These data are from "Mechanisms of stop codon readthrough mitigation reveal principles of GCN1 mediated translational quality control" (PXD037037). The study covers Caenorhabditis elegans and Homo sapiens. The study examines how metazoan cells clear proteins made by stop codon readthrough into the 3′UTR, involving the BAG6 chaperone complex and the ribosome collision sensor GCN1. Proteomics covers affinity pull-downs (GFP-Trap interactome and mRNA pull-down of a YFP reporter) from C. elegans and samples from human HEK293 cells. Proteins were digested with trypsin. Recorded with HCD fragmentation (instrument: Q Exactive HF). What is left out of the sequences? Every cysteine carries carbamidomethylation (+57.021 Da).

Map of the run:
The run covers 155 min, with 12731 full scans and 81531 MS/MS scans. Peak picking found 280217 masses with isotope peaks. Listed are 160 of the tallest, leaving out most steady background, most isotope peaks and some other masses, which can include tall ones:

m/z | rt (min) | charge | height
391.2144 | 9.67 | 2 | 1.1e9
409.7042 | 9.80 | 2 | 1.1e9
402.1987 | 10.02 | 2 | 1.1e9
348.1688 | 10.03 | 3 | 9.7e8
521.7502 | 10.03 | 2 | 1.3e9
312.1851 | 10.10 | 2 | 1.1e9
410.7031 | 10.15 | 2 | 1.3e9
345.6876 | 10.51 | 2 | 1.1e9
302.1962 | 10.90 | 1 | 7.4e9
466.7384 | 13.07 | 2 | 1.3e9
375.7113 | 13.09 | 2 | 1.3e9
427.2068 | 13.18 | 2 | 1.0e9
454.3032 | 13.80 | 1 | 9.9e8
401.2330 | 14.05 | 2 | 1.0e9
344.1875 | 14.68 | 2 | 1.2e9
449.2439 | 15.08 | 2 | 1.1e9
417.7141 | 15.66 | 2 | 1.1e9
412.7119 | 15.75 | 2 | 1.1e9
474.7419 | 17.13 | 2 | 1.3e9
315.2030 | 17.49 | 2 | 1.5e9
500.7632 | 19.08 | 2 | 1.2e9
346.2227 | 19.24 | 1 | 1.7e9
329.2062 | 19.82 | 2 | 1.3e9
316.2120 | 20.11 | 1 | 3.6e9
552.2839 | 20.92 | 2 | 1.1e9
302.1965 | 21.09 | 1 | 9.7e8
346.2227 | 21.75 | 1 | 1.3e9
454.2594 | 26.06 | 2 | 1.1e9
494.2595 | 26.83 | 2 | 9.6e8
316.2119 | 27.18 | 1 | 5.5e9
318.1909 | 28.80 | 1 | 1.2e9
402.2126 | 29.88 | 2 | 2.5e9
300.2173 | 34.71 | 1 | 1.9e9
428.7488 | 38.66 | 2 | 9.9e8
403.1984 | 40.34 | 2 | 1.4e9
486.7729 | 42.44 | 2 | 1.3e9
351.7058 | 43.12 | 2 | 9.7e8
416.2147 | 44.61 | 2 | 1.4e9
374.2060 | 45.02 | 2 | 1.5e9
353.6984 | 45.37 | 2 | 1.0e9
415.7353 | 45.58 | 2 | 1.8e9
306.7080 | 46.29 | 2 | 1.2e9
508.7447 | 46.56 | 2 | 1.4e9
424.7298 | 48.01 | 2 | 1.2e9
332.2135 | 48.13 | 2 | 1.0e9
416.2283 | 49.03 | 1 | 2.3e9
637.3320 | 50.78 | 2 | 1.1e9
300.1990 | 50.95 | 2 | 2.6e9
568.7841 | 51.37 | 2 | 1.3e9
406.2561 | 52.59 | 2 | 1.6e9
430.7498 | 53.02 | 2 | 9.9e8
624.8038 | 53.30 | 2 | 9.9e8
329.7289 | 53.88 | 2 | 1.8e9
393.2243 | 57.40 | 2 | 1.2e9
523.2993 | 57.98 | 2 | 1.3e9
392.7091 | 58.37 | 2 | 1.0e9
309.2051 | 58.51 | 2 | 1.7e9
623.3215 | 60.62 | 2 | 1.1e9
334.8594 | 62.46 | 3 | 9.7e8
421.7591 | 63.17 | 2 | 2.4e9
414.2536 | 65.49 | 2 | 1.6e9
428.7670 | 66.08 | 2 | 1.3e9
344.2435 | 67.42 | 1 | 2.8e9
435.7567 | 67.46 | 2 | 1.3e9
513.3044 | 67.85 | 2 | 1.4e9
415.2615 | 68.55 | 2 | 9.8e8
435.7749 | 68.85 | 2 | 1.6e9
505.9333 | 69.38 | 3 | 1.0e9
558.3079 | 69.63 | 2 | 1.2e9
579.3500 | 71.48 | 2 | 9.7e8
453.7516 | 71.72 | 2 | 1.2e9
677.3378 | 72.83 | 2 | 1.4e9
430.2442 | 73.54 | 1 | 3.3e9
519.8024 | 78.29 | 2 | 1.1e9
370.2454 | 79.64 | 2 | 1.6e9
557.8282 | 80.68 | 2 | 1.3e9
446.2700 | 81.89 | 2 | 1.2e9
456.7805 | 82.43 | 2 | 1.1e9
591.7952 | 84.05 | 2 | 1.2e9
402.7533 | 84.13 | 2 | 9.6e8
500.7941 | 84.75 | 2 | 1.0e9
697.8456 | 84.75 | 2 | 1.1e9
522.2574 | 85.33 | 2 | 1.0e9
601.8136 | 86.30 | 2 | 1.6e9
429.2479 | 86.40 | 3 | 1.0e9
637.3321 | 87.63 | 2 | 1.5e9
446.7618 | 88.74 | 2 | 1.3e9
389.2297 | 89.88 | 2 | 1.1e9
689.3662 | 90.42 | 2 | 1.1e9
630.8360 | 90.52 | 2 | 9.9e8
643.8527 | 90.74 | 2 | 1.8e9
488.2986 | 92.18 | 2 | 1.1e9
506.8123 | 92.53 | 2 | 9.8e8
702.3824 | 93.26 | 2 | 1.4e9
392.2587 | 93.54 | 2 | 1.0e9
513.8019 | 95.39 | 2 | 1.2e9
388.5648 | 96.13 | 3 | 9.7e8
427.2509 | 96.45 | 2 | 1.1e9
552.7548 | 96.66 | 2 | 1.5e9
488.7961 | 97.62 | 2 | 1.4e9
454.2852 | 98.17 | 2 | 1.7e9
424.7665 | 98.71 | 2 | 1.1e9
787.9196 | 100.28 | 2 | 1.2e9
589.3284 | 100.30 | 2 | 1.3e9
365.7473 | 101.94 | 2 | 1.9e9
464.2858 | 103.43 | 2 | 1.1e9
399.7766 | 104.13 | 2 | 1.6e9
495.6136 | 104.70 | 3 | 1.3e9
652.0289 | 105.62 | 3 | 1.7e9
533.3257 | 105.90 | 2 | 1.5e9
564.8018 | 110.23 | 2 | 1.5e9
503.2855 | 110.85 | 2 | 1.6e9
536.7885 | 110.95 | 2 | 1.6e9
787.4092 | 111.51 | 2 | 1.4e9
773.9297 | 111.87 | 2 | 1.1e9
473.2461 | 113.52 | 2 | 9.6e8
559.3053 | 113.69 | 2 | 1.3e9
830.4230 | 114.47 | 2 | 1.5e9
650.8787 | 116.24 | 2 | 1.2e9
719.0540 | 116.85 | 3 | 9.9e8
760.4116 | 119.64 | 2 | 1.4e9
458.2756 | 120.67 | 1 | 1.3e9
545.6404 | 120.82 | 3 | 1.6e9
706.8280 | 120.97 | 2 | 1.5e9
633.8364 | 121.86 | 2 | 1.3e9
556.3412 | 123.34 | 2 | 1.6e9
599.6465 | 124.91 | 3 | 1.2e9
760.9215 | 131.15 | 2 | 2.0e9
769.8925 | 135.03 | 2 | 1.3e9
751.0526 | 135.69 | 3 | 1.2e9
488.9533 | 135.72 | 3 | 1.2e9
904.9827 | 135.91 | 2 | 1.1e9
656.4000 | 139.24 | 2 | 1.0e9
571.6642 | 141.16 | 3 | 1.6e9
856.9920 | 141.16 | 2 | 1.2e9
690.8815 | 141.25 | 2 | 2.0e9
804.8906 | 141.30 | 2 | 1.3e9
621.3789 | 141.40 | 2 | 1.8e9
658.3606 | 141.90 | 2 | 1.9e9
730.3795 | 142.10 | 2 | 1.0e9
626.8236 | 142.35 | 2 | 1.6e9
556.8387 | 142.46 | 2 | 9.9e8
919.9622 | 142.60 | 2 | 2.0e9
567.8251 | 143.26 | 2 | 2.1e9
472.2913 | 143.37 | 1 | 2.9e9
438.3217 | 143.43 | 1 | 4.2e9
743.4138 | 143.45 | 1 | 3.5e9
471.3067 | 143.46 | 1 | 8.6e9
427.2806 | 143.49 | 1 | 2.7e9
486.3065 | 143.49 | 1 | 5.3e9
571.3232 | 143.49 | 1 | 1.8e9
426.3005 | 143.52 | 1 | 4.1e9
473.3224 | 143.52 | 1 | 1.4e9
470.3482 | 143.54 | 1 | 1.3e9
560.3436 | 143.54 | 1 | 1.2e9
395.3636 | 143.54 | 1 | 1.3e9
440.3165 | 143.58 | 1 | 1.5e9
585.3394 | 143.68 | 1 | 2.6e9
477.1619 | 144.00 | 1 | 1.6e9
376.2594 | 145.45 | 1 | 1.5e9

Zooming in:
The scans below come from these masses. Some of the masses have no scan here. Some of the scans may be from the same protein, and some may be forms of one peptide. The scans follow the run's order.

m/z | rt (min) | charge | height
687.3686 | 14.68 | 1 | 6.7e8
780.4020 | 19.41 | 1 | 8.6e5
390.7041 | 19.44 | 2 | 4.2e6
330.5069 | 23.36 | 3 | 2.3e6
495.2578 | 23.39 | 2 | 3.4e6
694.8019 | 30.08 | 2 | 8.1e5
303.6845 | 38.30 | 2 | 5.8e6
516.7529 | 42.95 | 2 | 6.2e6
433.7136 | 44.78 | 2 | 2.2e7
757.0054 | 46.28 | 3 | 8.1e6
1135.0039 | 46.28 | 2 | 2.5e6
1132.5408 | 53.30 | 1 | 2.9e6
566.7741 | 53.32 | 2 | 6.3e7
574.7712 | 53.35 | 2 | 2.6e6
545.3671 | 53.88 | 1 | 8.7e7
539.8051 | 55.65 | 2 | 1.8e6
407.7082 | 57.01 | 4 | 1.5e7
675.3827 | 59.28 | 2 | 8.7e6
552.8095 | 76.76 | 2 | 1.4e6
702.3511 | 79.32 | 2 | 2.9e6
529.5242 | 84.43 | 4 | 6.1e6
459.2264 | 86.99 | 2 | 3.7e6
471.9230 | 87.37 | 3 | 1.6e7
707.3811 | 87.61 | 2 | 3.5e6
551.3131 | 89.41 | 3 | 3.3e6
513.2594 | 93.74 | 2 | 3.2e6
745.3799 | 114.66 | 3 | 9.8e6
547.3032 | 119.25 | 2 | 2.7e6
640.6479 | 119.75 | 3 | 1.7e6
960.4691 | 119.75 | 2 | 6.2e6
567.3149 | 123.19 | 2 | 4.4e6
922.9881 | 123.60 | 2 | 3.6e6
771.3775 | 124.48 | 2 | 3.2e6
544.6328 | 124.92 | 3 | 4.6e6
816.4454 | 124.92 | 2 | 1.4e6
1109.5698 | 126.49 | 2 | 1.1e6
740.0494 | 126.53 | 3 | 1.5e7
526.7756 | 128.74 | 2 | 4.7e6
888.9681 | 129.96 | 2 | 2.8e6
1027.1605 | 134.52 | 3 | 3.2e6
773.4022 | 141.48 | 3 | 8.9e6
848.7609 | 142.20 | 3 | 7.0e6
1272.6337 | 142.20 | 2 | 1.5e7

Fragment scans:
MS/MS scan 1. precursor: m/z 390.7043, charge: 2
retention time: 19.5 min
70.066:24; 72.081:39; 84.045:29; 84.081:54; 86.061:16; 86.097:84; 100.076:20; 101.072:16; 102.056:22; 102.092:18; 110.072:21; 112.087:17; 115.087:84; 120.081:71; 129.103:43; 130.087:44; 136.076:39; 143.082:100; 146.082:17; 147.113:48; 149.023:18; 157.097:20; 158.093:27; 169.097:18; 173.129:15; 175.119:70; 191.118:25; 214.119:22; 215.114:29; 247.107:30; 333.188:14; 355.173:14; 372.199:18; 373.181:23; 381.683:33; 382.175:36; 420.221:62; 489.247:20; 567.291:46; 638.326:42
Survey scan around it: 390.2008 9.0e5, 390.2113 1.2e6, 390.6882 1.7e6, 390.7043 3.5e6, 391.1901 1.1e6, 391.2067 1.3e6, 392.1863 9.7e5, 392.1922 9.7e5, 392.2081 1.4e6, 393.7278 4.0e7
Likeliest peptide: AAAFSSAR, firm
Identified fragments: 112.087: imm R-NH3; 115.087: a2+; 120.081: imm F; 143.082: b2+; 158.093: y1-NH3+; 175.119: y1+; 214.119: b3+; 333.188: y3+; 420.221: y4+; 567.291: y5+; 638.326: y6+

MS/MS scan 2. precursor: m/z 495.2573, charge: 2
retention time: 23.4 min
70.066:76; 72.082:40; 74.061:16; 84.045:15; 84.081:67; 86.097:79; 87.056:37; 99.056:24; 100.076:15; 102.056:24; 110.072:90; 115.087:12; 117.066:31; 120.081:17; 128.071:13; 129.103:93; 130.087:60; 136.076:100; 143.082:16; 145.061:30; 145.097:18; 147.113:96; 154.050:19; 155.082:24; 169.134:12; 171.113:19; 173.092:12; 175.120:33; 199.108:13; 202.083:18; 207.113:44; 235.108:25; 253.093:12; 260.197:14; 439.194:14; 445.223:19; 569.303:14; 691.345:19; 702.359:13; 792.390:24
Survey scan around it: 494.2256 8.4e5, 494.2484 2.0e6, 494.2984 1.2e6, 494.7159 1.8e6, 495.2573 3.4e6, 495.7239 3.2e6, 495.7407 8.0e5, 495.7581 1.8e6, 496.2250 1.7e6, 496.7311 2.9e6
Likeliest peptide: YASVHDVAK, good
Identified fragments: 72.082: imm V; 84.081: imm K-NH3; 110.072: imm H; 129.103: y1-H2O+; 130.087: y1-NH3+; 136.076: imm Y; 147.113: y1+; 207.113: a2+; 235.108: b2+; 439.194: SVHD internal; 569.303: y5+

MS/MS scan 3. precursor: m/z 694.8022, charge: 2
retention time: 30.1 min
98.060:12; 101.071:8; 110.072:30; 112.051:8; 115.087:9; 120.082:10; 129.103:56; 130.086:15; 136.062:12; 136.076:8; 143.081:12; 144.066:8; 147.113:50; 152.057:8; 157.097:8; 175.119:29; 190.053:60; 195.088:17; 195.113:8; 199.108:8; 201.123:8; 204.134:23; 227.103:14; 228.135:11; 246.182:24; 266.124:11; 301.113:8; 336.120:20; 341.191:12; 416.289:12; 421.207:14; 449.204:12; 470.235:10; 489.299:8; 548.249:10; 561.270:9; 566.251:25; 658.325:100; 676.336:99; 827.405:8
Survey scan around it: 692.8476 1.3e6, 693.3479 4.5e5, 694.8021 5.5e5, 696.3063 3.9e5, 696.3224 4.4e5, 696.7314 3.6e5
Likeliest peptide: (ac)-M(ox)NSNGPLM(ox)EHGK, firm
Identified fragments: 110.072: imm H; 129.103: y1-H2O+; 130.086: y1-NH3+; 147.113: y1+; 190.053: b1+; 204.134: y2+; 341.191: y3+; 470.235: y4+; 827.405: y7+

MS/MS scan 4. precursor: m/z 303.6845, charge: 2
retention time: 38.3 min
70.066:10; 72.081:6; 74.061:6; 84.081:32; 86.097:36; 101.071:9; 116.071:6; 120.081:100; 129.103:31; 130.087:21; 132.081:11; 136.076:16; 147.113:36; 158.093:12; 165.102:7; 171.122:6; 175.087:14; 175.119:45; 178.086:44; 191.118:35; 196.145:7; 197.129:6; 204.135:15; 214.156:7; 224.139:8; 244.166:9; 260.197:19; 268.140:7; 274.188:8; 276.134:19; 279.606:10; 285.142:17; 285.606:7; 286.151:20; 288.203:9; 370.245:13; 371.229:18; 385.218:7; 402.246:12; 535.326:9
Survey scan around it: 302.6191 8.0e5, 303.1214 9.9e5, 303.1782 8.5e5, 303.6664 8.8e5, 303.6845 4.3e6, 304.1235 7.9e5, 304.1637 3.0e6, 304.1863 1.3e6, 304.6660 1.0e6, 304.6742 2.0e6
Likeliest peptide: not identified

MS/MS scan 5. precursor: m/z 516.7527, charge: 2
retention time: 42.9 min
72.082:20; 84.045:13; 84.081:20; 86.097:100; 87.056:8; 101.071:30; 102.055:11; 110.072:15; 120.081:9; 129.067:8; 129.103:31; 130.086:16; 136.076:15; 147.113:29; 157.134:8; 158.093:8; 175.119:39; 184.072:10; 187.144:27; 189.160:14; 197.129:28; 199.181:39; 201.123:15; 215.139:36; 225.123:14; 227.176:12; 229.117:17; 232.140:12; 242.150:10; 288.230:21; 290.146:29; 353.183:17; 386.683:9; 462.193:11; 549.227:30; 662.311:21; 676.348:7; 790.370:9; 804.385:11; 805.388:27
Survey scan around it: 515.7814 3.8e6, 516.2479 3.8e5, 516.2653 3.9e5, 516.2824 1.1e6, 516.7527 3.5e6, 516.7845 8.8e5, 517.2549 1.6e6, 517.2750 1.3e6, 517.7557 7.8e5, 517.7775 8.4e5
Likeliest peptide: ELQLSGDDR, firm
Identified fragments: 84.045: imm E-H2O; 86.097: imm L/I; 101.071: imm Q; 102.055: a1+; 158.093: y1-NH3+; 175.119: y1+; 201.123: LS internal; 215.139: a2+; 225.123: b2-H2O+; 242.150: LQ internal; 290.146: y2+; 353.183: b3-H2O+; 386.683: y7-H2O++; 462.193: y4+; 549.227: y5+; 662.311: y6+; 790.370: y7+

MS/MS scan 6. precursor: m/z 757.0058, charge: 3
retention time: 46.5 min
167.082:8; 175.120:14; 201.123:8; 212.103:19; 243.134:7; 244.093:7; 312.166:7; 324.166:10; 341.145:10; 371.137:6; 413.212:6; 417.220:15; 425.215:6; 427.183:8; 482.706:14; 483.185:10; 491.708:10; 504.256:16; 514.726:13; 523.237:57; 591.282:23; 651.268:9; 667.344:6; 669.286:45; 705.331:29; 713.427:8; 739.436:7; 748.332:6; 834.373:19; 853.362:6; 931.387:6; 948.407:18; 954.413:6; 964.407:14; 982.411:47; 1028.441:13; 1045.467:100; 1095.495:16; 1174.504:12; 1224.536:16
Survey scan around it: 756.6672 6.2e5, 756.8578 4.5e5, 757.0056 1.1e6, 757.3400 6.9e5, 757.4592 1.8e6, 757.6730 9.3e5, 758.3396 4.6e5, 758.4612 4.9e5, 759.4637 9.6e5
Likeliest peptide: SVHTEDPSEIEPNENSSGGGAR, firm
Identified fragments: 175.120: y1+; 212.103: PN internal; 243.134: EI internal; 244.093: NE internal; 324.166: b3+; 341.145: EPN internal; 417.220: y5+; 425.215: b4+; 427.183: b8++; 482.706: b9-H2O++; 483.185: HTED internal; 491.708: b9++; 504.256: y6+; 514.726: y11-NH3++; 523.237: y11++; 591.282: y7+; 651.268: b6-H2O+; 669.286: b6+; 705.331: y8+; 748.332: b7-H2O+; 834.373: y9+; 853.362: b8+; 931.387: y10-NH3+; 948.407: y10+; 954.413: a9+; 964.407: b9-H2O+; 982.411: b9+; 1028.441: y11-NH3+; 1045.467: y11+; 1095.495: b10+; 1174.504: y12+; 1224.536: b11+

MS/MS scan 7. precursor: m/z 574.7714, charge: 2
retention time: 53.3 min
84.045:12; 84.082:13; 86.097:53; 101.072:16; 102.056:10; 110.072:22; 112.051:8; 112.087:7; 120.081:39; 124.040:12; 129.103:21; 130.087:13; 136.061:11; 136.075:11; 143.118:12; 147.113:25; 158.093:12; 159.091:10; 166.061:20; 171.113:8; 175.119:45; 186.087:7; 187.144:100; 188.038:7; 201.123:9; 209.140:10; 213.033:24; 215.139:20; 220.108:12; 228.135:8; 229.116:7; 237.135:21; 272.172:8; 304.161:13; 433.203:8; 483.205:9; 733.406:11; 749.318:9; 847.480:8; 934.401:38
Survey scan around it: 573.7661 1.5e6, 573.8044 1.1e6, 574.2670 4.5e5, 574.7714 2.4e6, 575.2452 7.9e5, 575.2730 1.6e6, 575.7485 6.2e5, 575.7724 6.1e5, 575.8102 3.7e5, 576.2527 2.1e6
Likeliest peptide: TLGQNW(ox)EER, fair
Identified fragments: 84.045: imm E-H2O; 86.097: imm L/I; 101.072: imm Q; 102.056: imm E; 112.087: imm R-NH3; 143.118: LG-CO internal; 158.093: y1-NH3+; 159.091: imm W; 171.113: LG internal; 175.119: y1+; 186.087: GQ internal; 187.144: a2+; 215.139: b2+; 304.161: y2+; 433.203: y3+; 749.318: y5+; 934.401: y7+

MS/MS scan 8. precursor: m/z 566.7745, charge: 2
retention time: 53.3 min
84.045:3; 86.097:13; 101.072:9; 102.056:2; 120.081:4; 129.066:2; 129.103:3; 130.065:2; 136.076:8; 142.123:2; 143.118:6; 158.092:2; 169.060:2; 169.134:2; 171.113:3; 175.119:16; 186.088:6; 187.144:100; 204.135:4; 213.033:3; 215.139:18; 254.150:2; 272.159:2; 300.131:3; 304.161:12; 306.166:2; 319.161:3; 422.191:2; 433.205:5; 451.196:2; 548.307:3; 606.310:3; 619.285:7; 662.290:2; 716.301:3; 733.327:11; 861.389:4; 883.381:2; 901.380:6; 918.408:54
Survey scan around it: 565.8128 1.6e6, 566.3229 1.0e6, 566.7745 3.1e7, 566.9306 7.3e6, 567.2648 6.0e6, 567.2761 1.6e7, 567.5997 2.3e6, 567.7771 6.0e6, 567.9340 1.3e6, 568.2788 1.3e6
Likeliest peptide: TLGQNWEER, firm
Identified fragments: 84.045: imm E-H2O; 86.097: imm L/I; 101.072: imm Q; 102.056: imm E; 143.118: LG-CO internal; 158.092: y1-NH3+; 171.113: LG internal; 175.119: y1+; 186.088: GQ internal; 187.144: a2+; 215.139: b2+; 254.150: b3-H2O+; 272.159: b3+; 300.131: GQN internal; 304.161: y2+; 422.191: y6-H2O++; 433.205: y3+; 451.196: y7-NH3++; 619.285: y4+; 716.301: y5-NH3+; 733.327: y5+; 861.389: y6+; 901.380: y7-NH3+; 918.408: y7+

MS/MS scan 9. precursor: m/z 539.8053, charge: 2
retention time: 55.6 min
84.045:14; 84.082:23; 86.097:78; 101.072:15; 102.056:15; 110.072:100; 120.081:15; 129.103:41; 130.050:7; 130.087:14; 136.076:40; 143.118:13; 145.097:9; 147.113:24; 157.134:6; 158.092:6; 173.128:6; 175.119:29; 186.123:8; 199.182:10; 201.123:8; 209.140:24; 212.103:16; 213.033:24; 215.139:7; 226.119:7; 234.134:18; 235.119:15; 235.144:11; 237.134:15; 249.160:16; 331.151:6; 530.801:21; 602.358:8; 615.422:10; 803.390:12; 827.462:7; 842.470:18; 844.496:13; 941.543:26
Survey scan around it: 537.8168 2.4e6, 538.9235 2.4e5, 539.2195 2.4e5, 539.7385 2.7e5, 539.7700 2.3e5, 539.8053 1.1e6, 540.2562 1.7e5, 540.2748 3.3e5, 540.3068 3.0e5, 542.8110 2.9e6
Likeliest peptide: HPNDLLLTR, firm
Identified fragments: 86.097: imm L/I; 110.072: imm H; 158.092: y1-NH3+; 175.119: y1+; 212.103: PN internal; 215.139: LT internal; 235.119: b2+; 331.151: b3-H2O+; 530.801: precursor-H2O++; 615.422: y5+; 827.462: y7-NH3+; 844.496: y7+; 941.543: y8+

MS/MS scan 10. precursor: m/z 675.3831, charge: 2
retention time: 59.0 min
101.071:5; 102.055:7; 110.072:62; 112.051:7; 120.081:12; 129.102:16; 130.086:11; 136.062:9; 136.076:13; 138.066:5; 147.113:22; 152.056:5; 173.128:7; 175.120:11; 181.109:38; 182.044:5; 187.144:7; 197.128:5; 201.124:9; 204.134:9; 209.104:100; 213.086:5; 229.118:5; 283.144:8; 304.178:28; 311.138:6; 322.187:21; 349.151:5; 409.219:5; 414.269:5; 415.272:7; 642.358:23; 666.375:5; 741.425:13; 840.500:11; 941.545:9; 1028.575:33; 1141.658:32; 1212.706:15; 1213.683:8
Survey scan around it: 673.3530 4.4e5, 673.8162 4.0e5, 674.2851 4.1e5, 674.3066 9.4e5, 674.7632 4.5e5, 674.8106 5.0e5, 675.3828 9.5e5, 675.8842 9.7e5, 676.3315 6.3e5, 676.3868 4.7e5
Likeliest peptide: no confident match

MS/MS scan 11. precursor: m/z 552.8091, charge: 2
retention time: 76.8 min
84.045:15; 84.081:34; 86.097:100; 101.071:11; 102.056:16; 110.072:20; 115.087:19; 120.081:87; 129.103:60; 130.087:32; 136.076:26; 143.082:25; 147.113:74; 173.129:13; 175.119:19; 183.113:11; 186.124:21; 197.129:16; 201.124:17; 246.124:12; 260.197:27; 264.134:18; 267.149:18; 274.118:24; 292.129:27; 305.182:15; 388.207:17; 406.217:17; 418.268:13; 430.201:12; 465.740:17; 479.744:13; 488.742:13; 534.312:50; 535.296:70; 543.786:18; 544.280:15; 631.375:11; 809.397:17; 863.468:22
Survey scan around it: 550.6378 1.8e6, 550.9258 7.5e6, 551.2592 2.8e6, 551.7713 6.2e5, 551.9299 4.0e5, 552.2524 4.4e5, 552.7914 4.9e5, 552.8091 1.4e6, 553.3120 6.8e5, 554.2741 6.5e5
Likeliest peptide: AAVTMNVIGTK, firm
Identified fragments: 84.081: imm K-NH3; 86.097: imm L/I; 115.087: a2+; 129.103: y1-H2O+; 130.087: y1-NH3+; 143.082: b2+; 147.113: y1+; 305.182: y3+; 418.268: y4+; 631.375: y6+; 863.468: y8+

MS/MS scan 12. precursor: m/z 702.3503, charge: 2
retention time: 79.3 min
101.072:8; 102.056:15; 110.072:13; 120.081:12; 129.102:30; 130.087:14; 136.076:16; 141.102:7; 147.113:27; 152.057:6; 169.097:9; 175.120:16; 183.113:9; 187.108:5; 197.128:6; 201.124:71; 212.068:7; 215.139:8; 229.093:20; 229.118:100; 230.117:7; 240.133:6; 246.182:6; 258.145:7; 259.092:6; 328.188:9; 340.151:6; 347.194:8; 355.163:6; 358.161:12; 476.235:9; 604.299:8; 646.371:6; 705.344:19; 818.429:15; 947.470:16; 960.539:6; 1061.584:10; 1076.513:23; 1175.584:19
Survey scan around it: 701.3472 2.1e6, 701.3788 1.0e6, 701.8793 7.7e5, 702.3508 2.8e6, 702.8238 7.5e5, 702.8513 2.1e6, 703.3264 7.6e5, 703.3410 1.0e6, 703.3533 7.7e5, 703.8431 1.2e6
Likeliest peptide: VEVEELTQEAEK, firm
Identified fragments: 101.072: imm Q; 102.056: imm E; 129.102: y1-H2O+; 130.087: y1-NH3+; 147.113: y1+; 197.128: LT-H2O internal; 201.124: a2+; 215.139: LT internal; 229.118: b2+; 258.145: y2-H2O+; 259.092: EE internal; 328.188: b3+; 340.151: EVE-H2O internal; 347.194: y3+; 358.161: EVE internal; 476.235: y4+; 604.299: y5+; 705.344: y6+; 818.429: y7+; 947.470: y8+; 1076.513: y9+; 1175.584: y10+

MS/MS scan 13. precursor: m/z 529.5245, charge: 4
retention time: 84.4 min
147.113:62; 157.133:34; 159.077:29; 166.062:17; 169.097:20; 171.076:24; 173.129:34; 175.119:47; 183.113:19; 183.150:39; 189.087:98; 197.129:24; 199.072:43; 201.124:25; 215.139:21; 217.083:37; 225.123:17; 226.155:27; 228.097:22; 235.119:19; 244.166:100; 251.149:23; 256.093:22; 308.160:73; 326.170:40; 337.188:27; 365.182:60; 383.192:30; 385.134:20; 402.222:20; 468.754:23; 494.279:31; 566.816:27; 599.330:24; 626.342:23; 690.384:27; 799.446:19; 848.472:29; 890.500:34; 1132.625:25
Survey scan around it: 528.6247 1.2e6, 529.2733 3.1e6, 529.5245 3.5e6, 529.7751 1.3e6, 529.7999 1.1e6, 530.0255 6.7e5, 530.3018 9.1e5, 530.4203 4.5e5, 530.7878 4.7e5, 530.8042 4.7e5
Likeliest peptide: DTDGTELIHPVHTVAFHPK at M+1, good
Identified fragments: 147.113: y1+; 189.087: a2+; 199.072: b2-H2O+; 217.083: b2+; 226.155: y2-H2O+; 244.166: y2+; 468.754: y8++; 566.816: y10++; 599.330: y5+; 626.342: y11-H2O++; 799.446: y7+; 1132.625: y10+

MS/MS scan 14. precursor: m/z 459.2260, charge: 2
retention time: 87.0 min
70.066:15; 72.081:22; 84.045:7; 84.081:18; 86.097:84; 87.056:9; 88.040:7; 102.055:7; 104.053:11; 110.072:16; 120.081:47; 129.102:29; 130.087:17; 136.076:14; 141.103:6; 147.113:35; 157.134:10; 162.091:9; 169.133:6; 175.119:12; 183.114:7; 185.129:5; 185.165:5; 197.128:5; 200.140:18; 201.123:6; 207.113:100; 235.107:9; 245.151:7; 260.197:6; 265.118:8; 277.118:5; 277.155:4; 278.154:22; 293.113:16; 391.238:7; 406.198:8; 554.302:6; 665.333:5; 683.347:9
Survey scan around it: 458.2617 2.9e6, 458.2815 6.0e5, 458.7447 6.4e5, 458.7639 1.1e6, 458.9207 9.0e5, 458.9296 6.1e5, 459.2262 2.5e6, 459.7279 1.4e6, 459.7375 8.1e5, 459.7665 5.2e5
Likeliest peptide: SFEYLMK, firm
Identified fragments: 84.045: imm E-H2O; 84.081: imm K-NH3; 86.097: imm L/I; 102.055: imm E; 104.053: imm M; 120.081: imm F; 129.102: y1-H2O+; 130.087: y1-NH3+; 136.076: imm Y; 147.113: y1+; 207.113: a2+; 235.107: b2+; 265.118: EY-CO internal; 277.118: FE internal; 277.155: YL internal; 278.154: y2+; 293.113: EY internal; 391.238: y3+; 406.198: EYL internal; 554.302: y4+; 665.333: y5-H2O+; 683.347: y5+

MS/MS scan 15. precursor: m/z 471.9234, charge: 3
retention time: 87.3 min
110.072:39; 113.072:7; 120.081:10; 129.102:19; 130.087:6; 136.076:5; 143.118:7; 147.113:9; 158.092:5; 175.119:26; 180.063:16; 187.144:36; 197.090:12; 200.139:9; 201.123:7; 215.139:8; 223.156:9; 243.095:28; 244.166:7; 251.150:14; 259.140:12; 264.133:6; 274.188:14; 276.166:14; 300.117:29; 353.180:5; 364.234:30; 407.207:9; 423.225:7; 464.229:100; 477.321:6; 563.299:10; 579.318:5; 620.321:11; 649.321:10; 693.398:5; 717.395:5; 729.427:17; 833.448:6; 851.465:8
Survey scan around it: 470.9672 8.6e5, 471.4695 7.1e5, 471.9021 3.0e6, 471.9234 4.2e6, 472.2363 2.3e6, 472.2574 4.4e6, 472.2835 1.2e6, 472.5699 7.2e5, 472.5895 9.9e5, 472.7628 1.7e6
Likeliest peptide: LLHITDTGVGMTR, firm
Identified fragments: 110.072: imm H; 158.092: y1-NH3+; 175.119: y1+; 187.144: IT-CO internal; 215.139: IT internal; 223.156: LH-CO internal; 251.150: LH internal; 259.140: y2-NH3+; 276.166: y2+; 364.234: b3+; 407.207: y3+; 464.229: y4+; 477.321: b4+; 563.299: y5+; 620.321: y6+; 693.398: b6+; 833.448: b8-H2O+; 851.465: b8+

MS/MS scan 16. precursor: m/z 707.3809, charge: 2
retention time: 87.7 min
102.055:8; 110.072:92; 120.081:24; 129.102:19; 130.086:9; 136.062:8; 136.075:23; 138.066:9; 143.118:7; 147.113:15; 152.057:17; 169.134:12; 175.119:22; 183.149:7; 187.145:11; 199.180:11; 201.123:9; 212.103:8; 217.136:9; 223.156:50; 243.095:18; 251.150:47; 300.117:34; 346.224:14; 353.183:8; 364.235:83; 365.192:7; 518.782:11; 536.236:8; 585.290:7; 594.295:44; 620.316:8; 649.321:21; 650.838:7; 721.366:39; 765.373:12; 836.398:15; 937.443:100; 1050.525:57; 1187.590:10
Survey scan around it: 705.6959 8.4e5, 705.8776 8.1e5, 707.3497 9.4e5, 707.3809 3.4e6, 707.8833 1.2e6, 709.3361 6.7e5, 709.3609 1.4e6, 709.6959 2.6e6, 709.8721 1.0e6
The same neutral mass as scan 15, at another charge and at about the same time. Recurring here: scan 15's b3+, y1+ and y6+.
Likeliest peptide: LLHITDTGVGMTR, firm
Identified fragments: 110.072: imm H; 175.119: y1+; 199.180: a2+; 223.156: LH-CO internal; 251.150: LH internal; 346.224: b3-H2O+; 364.235: b3+; 585.290: y11-H2O++; 594.295: y11++; 620.316: y6+; 650.838: y12++; 721.366: y7+; 836.398: y8+; 937.443: y9+; 1050.525: y10+; 1187.590: y11+

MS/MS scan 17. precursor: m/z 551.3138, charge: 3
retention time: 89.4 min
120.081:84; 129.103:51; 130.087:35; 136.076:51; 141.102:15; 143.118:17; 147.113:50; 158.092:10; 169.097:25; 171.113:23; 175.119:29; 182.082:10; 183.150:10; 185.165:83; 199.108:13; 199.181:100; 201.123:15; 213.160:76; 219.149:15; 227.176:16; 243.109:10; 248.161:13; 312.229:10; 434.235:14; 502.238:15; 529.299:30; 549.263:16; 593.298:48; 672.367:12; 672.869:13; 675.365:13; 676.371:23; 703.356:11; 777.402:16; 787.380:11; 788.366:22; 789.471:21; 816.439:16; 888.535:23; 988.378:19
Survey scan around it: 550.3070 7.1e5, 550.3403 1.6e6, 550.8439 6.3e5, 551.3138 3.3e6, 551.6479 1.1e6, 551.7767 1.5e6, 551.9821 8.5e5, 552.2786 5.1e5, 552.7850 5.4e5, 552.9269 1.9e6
Likeliest peptide: LIQNVGLHAIPTM(ox)TK, good
Identified fragments: 129.103: y1-H2O+; 130.087: y1-NH3+; 147.113: y1+; 199.181: a2+; 227.176: b2+; 248.161: y2+; 529.299: y5-CH4SO+; 593.298: y5+

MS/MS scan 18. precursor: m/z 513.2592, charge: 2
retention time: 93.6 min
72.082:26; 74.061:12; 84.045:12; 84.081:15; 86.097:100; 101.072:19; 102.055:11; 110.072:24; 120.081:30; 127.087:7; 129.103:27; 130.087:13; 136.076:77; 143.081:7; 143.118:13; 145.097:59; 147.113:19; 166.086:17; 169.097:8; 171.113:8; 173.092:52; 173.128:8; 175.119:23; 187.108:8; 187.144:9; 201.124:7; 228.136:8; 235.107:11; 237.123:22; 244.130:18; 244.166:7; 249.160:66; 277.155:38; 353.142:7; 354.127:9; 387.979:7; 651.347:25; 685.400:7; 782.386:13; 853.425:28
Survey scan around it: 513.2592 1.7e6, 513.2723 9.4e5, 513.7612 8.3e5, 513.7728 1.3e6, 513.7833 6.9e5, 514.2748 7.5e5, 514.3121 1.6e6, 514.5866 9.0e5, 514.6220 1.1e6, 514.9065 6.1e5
Likeliest peptide: TAAMSELFR, firm
Identified fragments: 74.061: a1+; 84.045: imm E-H2O; 86.097: imm L/I; 102.055: imm E; 120.081: imm F; 143.081: AA internal; 145.097: a2+; 173.092: b2+; 175.119: y1+; 244.130: b3+; 651.347: y5+; 782.386: y6+; 853.425: y7+

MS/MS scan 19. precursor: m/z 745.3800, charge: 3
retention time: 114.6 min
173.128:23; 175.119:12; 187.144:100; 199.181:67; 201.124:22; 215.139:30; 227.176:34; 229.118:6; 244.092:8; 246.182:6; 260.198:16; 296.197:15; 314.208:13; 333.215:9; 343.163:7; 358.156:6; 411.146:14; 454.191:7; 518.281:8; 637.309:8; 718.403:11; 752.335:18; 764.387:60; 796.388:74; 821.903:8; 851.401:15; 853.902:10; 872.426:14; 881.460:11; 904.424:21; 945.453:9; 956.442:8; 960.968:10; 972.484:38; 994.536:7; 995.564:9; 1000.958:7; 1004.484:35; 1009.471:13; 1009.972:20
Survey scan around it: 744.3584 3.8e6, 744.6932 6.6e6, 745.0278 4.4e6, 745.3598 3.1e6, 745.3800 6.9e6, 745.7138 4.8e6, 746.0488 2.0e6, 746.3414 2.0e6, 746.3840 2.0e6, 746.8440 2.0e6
Likeliest peptide: LLSLTDPEQLRETEEM(ox)SVK, good
Identified fragments: 199.181: a2+; 227.176: b2+; 246.182: y2+; 296.197: b3-H2O+; 314.208: b3+; 333.215: y3+; 764.387: y13-CH4SO++; 796.388: y13++; 821.903: y14-CH4SO++; 853.902: y14++; 872.426: y15-CH4SO++; 904.424: y15++; 960.968: y16++; 972.484: y17-CH4SO++; 1004.484: y17++

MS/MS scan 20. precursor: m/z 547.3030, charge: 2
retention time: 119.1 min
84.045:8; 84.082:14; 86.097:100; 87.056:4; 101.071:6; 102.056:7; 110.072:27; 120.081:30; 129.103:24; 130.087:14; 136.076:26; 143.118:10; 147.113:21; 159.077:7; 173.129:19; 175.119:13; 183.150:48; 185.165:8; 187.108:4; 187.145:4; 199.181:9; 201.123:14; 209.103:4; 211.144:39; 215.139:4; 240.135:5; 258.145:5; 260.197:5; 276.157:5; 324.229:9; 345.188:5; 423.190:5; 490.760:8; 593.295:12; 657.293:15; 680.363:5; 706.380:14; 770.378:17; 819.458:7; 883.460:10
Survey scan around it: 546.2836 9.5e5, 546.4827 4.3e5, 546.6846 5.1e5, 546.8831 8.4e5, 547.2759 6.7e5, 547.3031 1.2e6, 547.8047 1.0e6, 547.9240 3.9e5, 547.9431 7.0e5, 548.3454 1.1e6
Likeliest peptide: LPLISFM(ox)EK, firm
Identified fragments: 84.045: imm E-H2O; 84.082: imm K-NH3; 86.097: imm L/I; 102.056: imm E; 120.081: imm F; 129.103: y1-H2O+; 130.087: y1-NH3+; 147.113: y1+; 173.129: IS-CO internal; 183.150: a2+; 201.123: IS internal; 211.144: b2+; 258.145: y2-H2O+; 276.157: y2+; 324.229: b3+; 423.190: y3+; 490.760: y8++; 593.295: y5-CH4SO+; 657.293: y5+; 706.380: y6-CH4SO+; 770.378: y6+; 819.458: y7-CH4SO+; 883.460: y7+

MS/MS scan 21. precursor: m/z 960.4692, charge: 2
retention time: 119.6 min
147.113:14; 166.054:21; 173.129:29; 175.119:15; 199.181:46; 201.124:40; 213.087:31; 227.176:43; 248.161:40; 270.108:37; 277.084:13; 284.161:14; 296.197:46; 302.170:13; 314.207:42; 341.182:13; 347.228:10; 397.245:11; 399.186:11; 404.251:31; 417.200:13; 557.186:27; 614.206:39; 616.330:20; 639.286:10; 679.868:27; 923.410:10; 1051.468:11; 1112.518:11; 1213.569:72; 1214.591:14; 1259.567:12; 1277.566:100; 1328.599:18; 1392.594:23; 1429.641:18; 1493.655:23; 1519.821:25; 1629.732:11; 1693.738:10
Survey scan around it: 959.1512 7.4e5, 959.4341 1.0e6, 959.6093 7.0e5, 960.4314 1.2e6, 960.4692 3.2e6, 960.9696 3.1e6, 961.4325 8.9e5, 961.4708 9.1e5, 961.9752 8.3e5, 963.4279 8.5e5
Compared with scan 19, the neutral mass is about 314.19 Da lighter. The peaks in common include scan 19's b2+ and b3+. Moved by the same mass, divided by the ion's charge: scan 19's y13++ to 639.286 (y10++ here).
Likeliest peptide: LLSLTDPEQLRETEEM(ox), firm
Identified fragments: 166.054: y1+; 173.129: LS-CO internal; 199.181: a2+; 201.124: LS internal; 213.087: DP internal; 227.176: b2+; 277.084: y2-H2O+; 284.161: SLT-H2O internal; 296.197: b3-H2O+; 302.170: SLT internal; 314.207: b3+; 417.200: SLTD internal; 639.286: y10++; 923.410: y7+; 1051.468: y8+; 1213.569: y10-CH4SO+; 1259.567: y10-H2O+; 1277.566: y10+; 1328.599: y11-CH4SO+; 1392.594: y11+; 1429.641: y12-CH4SO+; 1493.655: y12+; 1693.738: y14+

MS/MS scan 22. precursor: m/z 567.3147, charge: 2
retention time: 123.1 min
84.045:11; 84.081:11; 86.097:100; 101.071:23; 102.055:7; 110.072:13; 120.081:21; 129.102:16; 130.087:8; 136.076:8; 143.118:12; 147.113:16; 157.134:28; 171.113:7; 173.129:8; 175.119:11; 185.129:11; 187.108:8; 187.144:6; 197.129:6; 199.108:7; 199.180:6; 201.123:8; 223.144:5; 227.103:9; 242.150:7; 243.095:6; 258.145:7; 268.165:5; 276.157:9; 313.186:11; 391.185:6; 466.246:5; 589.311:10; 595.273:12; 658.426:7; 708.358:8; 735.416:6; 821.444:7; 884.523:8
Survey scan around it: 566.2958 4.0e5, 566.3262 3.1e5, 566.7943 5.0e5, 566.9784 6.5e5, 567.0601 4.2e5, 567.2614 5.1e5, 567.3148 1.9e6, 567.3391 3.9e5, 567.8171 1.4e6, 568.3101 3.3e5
Likeliest peptide: ALQLLGFDEK, firm
Identified fragments: 84.045: imm E-H2O; 84.081: imm K-NH3; 86.097: imm L/I; 101.071: imm Q; 102.055: imm E; 120.081: imm F; 129.102: y1-H2O+; 130.087: y1-NH3+; 143.118: LG-CO internal; 147.113: y1+; 157.134: a2+; 171.113: LG internal; 185.129: b2+; 242.150: LQ internal; 258.145: y2-H2O+; 276.157: y2+; 313.186: b3+; 391.185: y3+; 466.246: y8-H2O++; 595.273: y5+; 708.358: y6+; 821.444: y7+

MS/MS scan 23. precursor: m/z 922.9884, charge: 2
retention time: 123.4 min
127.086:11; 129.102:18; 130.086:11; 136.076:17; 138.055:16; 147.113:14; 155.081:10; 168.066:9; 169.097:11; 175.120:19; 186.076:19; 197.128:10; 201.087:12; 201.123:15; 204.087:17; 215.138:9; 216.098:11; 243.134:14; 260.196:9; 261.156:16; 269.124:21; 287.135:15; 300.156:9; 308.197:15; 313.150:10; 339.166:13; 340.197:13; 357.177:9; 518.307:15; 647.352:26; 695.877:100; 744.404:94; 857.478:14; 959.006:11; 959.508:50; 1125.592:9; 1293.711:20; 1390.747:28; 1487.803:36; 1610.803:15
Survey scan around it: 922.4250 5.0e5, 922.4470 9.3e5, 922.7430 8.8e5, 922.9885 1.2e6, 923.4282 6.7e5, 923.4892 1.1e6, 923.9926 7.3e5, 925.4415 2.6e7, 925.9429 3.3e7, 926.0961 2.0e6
Likeliest peptide: ASGAAPPPAGPNPLEPVFR, firm
Identified fragments: 127.086: GP-CO internal; 155.081: GP internal; 169.097: AP internal; 175.120: y1+; 197.128: PV internal; 215.138: LE-CO internal; 216.098: b3+; 243.134: LE internal; 269.124: b4-H2O+; 287.135: b4+; 518.307: y4+; 647.352: y5+; 695.877: y13++; 744.404: y14++; 1390.747: y13+; 1487.803: y14+

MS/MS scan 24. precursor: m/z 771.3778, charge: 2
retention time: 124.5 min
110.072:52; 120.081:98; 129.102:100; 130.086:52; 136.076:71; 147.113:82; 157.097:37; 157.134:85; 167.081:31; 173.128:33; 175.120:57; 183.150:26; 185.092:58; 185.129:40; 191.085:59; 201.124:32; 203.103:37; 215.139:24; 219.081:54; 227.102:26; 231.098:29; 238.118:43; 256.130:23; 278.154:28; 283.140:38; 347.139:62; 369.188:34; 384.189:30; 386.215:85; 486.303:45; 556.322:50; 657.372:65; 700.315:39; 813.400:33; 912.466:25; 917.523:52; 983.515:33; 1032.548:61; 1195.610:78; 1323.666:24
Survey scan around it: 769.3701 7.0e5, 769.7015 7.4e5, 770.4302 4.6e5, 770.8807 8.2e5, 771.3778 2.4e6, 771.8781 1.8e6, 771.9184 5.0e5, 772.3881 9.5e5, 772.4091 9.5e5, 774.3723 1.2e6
Likeliest peptide: SSPSAQAVLGAMYMK at M+1, good or SSPSAQ(deam)AVLGAMYMK, speculative
A deamidated peptide is hard to tell from a heavier isotope of the unmodified one.
Identified fragments (first sequence): 129.102: y1-H2O+; 130.086: y1-NH3+; 136.076: imm Y; 147.113: y1+; 278.154: y2+; 700.315: y6+; 813.400: y7+; 912.466: y8+; 983.515: y9+

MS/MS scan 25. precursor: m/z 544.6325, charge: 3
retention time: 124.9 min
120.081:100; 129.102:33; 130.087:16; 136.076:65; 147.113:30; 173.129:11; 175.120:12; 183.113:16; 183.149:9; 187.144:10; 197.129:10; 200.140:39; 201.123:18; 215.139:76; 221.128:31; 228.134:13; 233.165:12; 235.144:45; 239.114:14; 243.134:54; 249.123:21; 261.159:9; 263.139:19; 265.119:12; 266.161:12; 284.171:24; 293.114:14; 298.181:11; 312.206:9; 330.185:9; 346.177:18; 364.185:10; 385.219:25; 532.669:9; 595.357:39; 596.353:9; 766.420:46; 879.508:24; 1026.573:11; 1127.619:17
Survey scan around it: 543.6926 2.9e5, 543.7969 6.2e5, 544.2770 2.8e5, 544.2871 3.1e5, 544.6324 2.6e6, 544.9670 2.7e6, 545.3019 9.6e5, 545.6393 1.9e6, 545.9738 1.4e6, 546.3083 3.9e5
Likeliest peptide: LEYVTFIGNPITHK, firm
Identified fragments: 120.081: imm F; 129.102: y1-H2O+; 130.087: y1-NH3+; 136.076: imm Y; 147.113: y1+; 173.129: VT-CO internal; 183.113: VT-H2O internal; 201.123: VT internal; 215.139: a2+; 221.128: TF-CO internal; 233.165: FI-CO internal; 235.144: YV-CO internal; 239.114: TH internal; 243.134: b2+; 249.123: TF internal; 261.159: FI internal; 263.139: YV internal; 265.119: EY-CO internal; 266.161: y2-H2O+; 284.171: y2+; 293.114: EY internal; 298.181: y5++; 346.177: YVT-H2O internal; 364.185: YVT internal; 385.219: y3+; 595.357: y5+; 766.420: y7+; 879.508: y8+; 1026.573: y9+; 1127.619: y10+

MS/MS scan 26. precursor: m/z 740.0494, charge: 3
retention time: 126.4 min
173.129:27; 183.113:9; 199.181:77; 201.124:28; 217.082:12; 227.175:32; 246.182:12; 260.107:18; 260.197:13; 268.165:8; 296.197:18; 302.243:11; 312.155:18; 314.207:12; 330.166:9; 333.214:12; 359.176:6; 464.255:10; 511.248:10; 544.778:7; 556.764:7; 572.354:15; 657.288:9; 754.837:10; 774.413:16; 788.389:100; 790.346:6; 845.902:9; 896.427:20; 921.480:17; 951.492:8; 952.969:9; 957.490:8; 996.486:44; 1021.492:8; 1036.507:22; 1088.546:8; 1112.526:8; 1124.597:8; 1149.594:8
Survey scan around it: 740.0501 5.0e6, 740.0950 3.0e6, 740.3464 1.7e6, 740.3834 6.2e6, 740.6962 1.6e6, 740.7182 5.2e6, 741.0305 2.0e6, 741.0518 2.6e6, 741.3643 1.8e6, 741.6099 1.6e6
Relative to scan 19, this peptide measures about 15.99 Da lighter. Recurring here: that scan's b2+, b3+, y2+ and y3+. Moved by the same mass, divided by the ion's charge: scan 19's y13++ to 788.389, y14++ to 845.902, y15++ to 896.427, y16++ to 952.969, y17++ to 996.486.
Likeliest peptide: LLSLTDPEQLRETEEMSVK, firm
Identified fragments: 173.129: LS-CO internal; 183.113: LS-H2O internal; 199.181: a2+; 201.124: LS internal; 217.082: TD internal; 227.175: b2+; 246.182: y2+; 296.197: b3-H2O+; 312.155: LTD-H2O internal; 314.207: b3+; 330.166: LTD internal; 333.214: y3+; 464.255: y4+; 788.389: y13++; 845.902: y14++; 896.427: y15++; 952.969: y16++; 996.486: y17++; 1036.507: b18++

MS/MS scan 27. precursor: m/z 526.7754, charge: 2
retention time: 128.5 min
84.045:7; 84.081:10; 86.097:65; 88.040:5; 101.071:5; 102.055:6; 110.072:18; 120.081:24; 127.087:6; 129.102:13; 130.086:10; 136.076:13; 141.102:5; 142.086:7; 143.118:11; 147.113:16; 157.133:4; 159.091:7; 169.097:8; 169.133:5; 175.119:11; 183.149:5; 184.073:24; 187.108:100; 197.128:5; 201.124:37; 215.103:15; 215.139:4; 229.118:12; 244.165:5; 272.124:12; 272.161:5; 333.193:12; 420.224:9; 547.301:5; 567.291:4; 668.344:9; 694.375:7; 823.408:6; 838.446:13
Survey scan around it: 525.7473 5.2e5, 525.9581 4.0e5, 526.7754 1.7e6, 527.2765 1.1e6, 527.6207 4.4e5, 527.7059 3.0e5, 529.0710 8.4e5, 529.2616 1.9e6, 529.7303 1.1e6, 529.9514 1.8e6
Likeliest peptide: DVGITFSWK, firm
Identified fragments: 84.081: imm K-NH3; 86.097: imm L/I; 88.040: a1+; 120.081: imm F; 129.102: y1-H2O+; 130.086: y1-NH3+; 147.113: y1+; 159.091: imm W; 187.108: a2+; 197.128: IT-H2O internal; 215.103: b2+; 215.139: IT internal; 272.124: b3+; 272.161: GIT internal; 333.193: y2+; 420.224: y3+; 567.291: y4+; 668.344: y5+; 838.446: y7+

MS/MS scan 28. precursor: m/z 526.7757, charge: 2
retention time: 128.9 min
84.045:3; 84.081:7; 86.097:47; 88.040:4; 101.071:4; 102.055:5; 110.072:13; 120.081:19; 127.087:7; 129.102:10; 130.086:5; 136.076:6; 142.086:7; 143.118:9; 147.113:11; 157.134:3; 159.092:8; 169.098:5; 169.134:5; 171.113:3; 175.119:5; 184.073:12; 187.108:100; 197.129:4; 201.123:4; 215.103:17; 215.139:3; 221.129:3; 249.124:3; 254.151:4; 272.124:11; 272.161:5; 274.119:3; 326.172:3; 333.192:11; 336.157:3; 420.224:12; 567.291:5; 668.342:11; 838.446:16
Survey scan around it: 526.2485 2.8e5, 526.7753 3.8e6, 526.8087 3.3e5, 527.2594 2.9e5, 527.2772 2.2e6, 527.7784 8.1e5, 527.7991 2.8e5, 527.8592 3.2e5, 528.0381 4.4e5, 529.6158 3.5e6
The same precursor as scan 27 and at about the same time. The peaks in common include that scan's b2+, b3+, y1+, y2+, y3+, y4+, y5+ and y7+.
Likeliest peptide: DVGITFSWK, firm
Identified fragments: 84.081: imm K-NH3; 86.097: imm L/I; 88.040: a1+; 120.081: imm F; 129.102: y1-H2O+; 130.086: y1-NH3+; 143.118: GI-CO internal; 147.113: y1+; 159.092: imm W; 171.113: GI internal; 187.108: a2+; 197.129: IT-H2O internal; 215.103: b2+; 215.139: IT internal; 221.129: TF-CO internal; 249.124: TF internal; 254.151: GIT-H2O internal; 272.124: b3+; 272.161: GIT internal; 274.119: SW internal; 333.192: y2+; 336.157: TFS internal; 420.224: y3+; 567.291: y4+; 668.342: y5+; 838.446: y7+

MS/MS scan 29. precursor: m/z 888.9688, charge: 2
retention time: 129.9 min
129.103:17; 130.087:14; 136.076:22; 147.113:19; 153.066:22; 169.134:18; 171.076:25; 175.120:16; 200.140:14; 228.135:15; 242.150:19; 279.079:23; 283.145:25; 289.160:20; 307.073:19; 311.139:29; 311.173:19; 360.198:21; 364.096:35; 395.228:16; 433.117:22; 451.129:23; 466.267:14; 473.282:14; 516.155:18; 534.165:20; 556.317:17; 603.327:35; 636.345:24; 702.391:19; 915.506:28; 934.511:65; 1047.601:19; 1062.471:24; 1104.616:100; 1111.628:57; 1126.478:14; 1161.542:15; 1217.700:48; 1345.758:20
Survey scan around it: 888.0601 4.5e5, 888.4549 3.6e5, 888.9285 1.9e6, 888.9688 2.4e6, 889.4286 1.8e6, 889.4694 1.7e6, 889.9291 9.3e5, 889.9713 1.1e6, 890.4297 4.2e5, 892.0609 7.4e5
Likeliest peptide: GDTSAQLGLGQIYLAGGR, firm
Identified fragments: 136.076: imm Y; 175.120: y1+; 228.135: GLG internal; 242.150: LAG internal; 289.160: y3+; 360.198: y4+; 473.282: y5+; 636.345: y6+; 934.511: y9+; 1047.601: y10+; 1104.616: y11+; 1217.700: y12+; 1345.758: y13+

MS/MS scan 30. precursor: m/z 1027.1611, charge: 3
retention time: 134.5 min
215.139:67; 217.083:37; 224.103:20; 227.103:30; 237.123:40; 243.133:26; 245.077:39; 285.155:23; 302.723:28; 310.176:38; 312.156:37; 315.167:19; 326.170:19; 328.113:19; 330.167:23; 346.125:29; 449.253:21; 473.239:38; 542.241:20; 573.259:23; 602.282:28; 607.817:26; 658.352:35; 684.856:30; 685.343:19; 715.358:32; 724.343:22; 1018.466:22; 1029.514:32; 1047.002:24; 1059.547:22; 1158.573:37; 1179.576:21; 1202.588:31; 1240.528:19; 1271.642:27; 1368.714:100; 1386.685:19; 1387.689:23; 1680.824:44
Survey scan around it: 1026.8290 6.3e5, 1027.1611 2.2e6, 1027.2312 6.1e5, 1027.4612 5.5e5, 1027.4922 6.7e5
Likeliest peptide: LTDETDPTIHM(ox)QPGSAPLESNLLEYYK at M+1, good or LTDETDPTIHMQP(ox)GSAPLESNLLEYYK at M+1, speculative
These differ only in where the modification sits.
Identified fragments (first sequence): 215.139: b2+; 217.083: TD internal; 237.123: y3++; 243.133: LE internal; 245.077: DE internal; 310.176: y2+; 312.156: b3-H2O+; 315.167: SNL internal; 328.113: TDE-H2O internal; 330.167: b3+; 346.125: TDE internal; 449.253: PTIH internal; 473.239: y3+; 542.241: b5-H2O+; 602.282: y4+; 684.856: y11++; 715.358: y5+; 724.343: PTIHM(ox)Q internal; 1029.514: y8+; 1047.002: y18++; 1158.573: y9+; 1202.588: y21++; 1271.642: y10+; 1368.714: y11+; 1680.824: y15+

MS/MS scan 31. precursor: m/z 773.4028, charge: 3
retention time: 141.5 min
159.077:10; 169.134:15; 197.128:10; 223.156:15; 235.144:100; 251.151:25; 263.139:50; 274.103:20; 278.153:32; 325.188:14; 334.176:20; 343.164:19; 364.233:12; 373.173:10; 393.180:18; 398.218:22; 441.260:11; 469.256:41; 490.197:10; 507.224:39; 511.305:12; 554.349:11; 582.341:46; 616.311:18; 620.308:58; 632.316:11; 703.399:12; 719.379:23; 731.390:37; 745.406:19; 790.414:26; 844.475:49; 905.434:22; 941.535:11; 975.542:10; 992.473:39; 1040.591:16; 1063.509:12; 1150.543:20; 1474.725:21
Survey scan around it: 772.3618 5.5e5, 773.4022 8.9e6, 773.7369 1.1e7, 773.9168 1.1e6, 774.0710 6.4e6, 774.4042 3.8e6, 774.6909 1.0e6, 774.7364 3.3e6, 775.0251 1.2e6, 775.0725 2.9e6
Likeliest peptide: VYAFLHIPVQSASDAVLNDMK, firm
Identified fragments: 159.077: SA internal; 169.134: PV-CO internal; 197.128: PV internal; 223.156: LH-CO internal; 235.144: a2+; 251.151: LH internal; 263.139: b2+; 274.103: ASD internal; 278.153: y2+; 325.188: PVQ internal; 334.176: b3+; 343.164: LND internal; 364.233: LHI internal; 373.173: SDAV internal; 393.180: y3+; 398.218: FLH internal; 469.256: AFLH internal; 490.197: y4-NH3+; 507.224: y4+; 511.305: FLHI internal; 620.308: y5+; 719.379: y6+; 731.390: b6+; 790.414: y7+; 844.475: b7+; 905.434: y8+; 992.473: y9+; 1040.591: b9+; 1063.509: y10+; 1150.543: y11+; 1474.725: y14+

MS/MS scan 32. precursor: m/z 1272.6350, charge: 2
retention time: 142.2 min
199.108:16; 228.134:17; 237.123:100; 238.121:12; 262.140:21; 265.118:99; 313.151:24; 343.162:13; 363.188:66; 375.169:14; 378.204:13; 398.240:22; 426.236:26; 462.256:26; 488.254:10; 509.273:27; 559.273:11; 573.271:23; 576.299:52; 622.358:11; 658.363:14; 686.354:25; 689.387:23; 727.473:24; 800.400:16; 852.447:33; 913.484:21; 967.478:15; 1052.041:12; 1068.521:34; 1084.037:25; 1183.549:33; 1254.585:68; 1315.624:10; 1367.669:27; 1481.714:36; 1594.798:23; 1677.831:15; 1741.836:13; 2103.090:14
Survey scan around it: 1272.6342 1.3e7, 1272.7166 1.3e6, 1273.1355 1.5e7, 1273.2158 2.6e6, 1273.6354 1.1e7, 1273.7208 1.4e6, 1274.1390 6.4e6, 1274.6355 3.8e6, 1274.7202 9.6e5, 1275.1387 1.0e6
Likeliest peptide: TYLPTGGLM(ox)LNIADTDYLNVTDK, firm
Identified fragments: 199.108: PT internal; 228.134: LN internal; 237.123: a2+; 262.140: y2+; 265.118: b2+; 313.151: PTGG internal; 363.188: y3+; 375.169: M(ox)LN internal; 378.204: b3+; 426.236: PTGGL internal; 462.256: y4+; 488.254: LM(ox)LN internal; 559.273: y5-NH3+; 573.271: PTGGLM(ox) internal; 576.299: b5+; 689.387: y6+; 852.447: y7+; 967.478: y8+; 1052.041: y20-CH4SO++; 1068.521: y9+; 1084.037: y20++; 1183.549: y10+; 1254.585: y11+; 1367.669: y12+; 1481.714: y13+; 1594.798: y14+; 1677.831: y15-CH4SO+; 1741.836: y15+

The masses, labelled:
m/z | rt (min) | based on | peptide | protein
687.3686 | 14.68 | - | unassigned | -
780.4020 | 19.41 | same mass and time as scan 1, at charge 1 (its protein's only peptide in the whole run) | AAAFSSAR | DUF4149 domain-containing protein (P91269) (rests on one peptide)
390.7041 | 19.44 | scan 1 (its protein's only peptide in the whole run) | AAAFSSAR | DUF4149 domain-containing protein (P91269) (rests on one peptide)
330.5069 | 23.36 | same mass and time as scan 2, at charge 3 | YASVHDVAK | prp-31
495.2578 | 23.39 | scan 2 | YASVHDVAK | prp-31
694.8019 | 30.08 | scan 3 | (ac)-M(ox)NSNGPLM(ox)EHGK | hda-1
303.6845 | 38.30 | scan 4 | unassigned | -
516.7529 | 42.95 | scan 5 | ELQLSGDDR | C26B2.7
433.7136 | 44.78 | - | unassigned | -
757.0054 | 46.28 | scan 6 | SVHTEDPSEIEPNENSSGGGAR | mog-2
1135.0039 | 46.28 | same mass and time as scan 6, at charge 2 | SVHTEDPSEIEPNENSSGGGAR | mog-2
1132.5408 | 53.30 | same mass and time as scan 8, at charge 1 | TLGQNWEER | phb-2
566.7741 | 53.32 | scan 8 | TLGQNWEER | phb-2
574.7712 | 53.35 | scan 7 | TLGQNW(ox)EER (uncertain) | phb-2, if the peptide is right
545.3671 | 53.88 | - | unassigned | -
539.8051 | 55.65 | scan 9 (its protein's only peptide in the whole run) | HPNDLLLTR | rpc-1 (rests on one peptide)
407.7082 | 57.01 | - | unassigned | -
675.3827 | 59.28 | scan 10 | unassigned | -
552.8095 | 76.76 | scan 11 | AAVTMNVIGTK | fard-1
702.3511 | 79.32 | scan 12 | VEVEELTQEAEK | LUC7 related splicing factor homolog (H2L0S8)
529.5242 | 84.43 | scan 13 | DTDGTELIHPVHTVAFHPK at M+1 | bub-3
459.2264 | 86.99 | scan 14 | SFEYLMK | sel-1
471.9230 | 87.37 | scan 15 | LLHITDTGVGMTR | enpl-1
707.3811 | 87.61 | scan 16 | LLHITDTGVGMTR | enpl-1
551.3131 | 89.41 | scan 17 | LIQNVGLHAIPTM(ox)TK | prp-17
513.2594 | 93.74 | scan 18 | TAAMSELFR | Y92H12BL.1
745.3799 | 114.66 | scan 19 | LLSLTDPEQLRETEEM(ox)SVK | enpl-1
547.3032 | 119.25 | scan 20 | LPLISFM(ox)EK | sel-1
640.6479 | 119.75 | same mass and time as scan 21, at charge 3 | LLSLTDPEQLRETEEM(ox) | enpl-1
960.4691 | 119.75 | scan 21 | LLSLTDPEQLRETEEM(ox) | enpl-1
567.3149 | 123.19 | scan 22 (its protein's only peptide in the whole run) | ALQLLGFDEK | Hum-2 (Q17383) (rests on one peptide)
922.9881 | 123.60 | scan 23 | ASGAAPPPAGPNPLEPVFR | Thioredoxin domain-containing protein (Q9N357)
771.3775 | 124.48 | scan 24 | SSPSAQAVLGAMYMK at M+1 | sel-1
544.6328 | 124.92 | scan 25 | LEYVTFIGNPITHK | mog-2
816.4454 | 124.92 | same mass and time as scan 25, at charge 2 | LEYVTFIGNPITHK | mog-2
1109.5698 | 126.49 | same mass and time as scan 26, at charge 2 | LLSLTDPEQLRETEEMSVK | enpl-1
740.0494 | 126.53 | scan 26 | LLSLTDPEQLRETEEMSVK | enpl-1
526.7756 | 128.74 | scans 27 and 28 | DVGITFSWK | GLOBIN domain-containing protein (C6KRL2)
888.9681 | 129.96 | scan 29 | GDTSAQLGLGQIYLAGGR | sel-1
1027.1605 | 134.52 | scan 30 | LTDETDPTIHM(ox)QPGSAPLESNLLEYYK at M+1 (site uncertain) | sel-1
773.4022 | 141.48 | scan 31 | VYAFLHIPVQSASDAVLNDMK | Y92H12BL.1
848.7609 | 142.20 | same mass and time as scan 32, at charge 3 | TYLPTGGLM(ox)LNIADTDYLNVTDK | phb-2
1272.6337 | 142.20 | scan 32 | TYLPTGGLM(ox)LNIADTDYLNVTDK | phb-2

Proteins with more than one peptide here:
- Scans 6 and 25: 2 peptides of Probable U2 small nuclear ribonucleoprotein A' (mog-2, Q9BLB6). These scans cover residues 115-128 and 177-198 of its 253 residues.
- Scans 8 and 32: 2 peptides of Mitochondrial prohibitin complex protein 2 (phb-2, P50093). These scans cover residues 122-130 and 270-292 of its 294 residues. Scan 7 may belong here too.
- Scans 14, 20, 24, 29 and 30: 5 peptides of S5 DRBM domain-containing protein (sel-1, G5EFG0). These scans cover residues 255-281, 287-304, 350-356, 361-375 and 647-655 of its 685 residues.
- Scans 15, 16, 19, 21 and 26: 3 peptides of Endoplasmin homolog (enpl-1, Q22235). These scans cover residues 105-123 and 132-144 of its 760 residues.
- Scans 18 and 31: 2 peptides of Threonylcarbamoyladenosine tRNA methylthiotransferase (Y92H12BL.1, Q8MXQ7). These scans cover residues 175-195 and 278-286 of its 425 residues.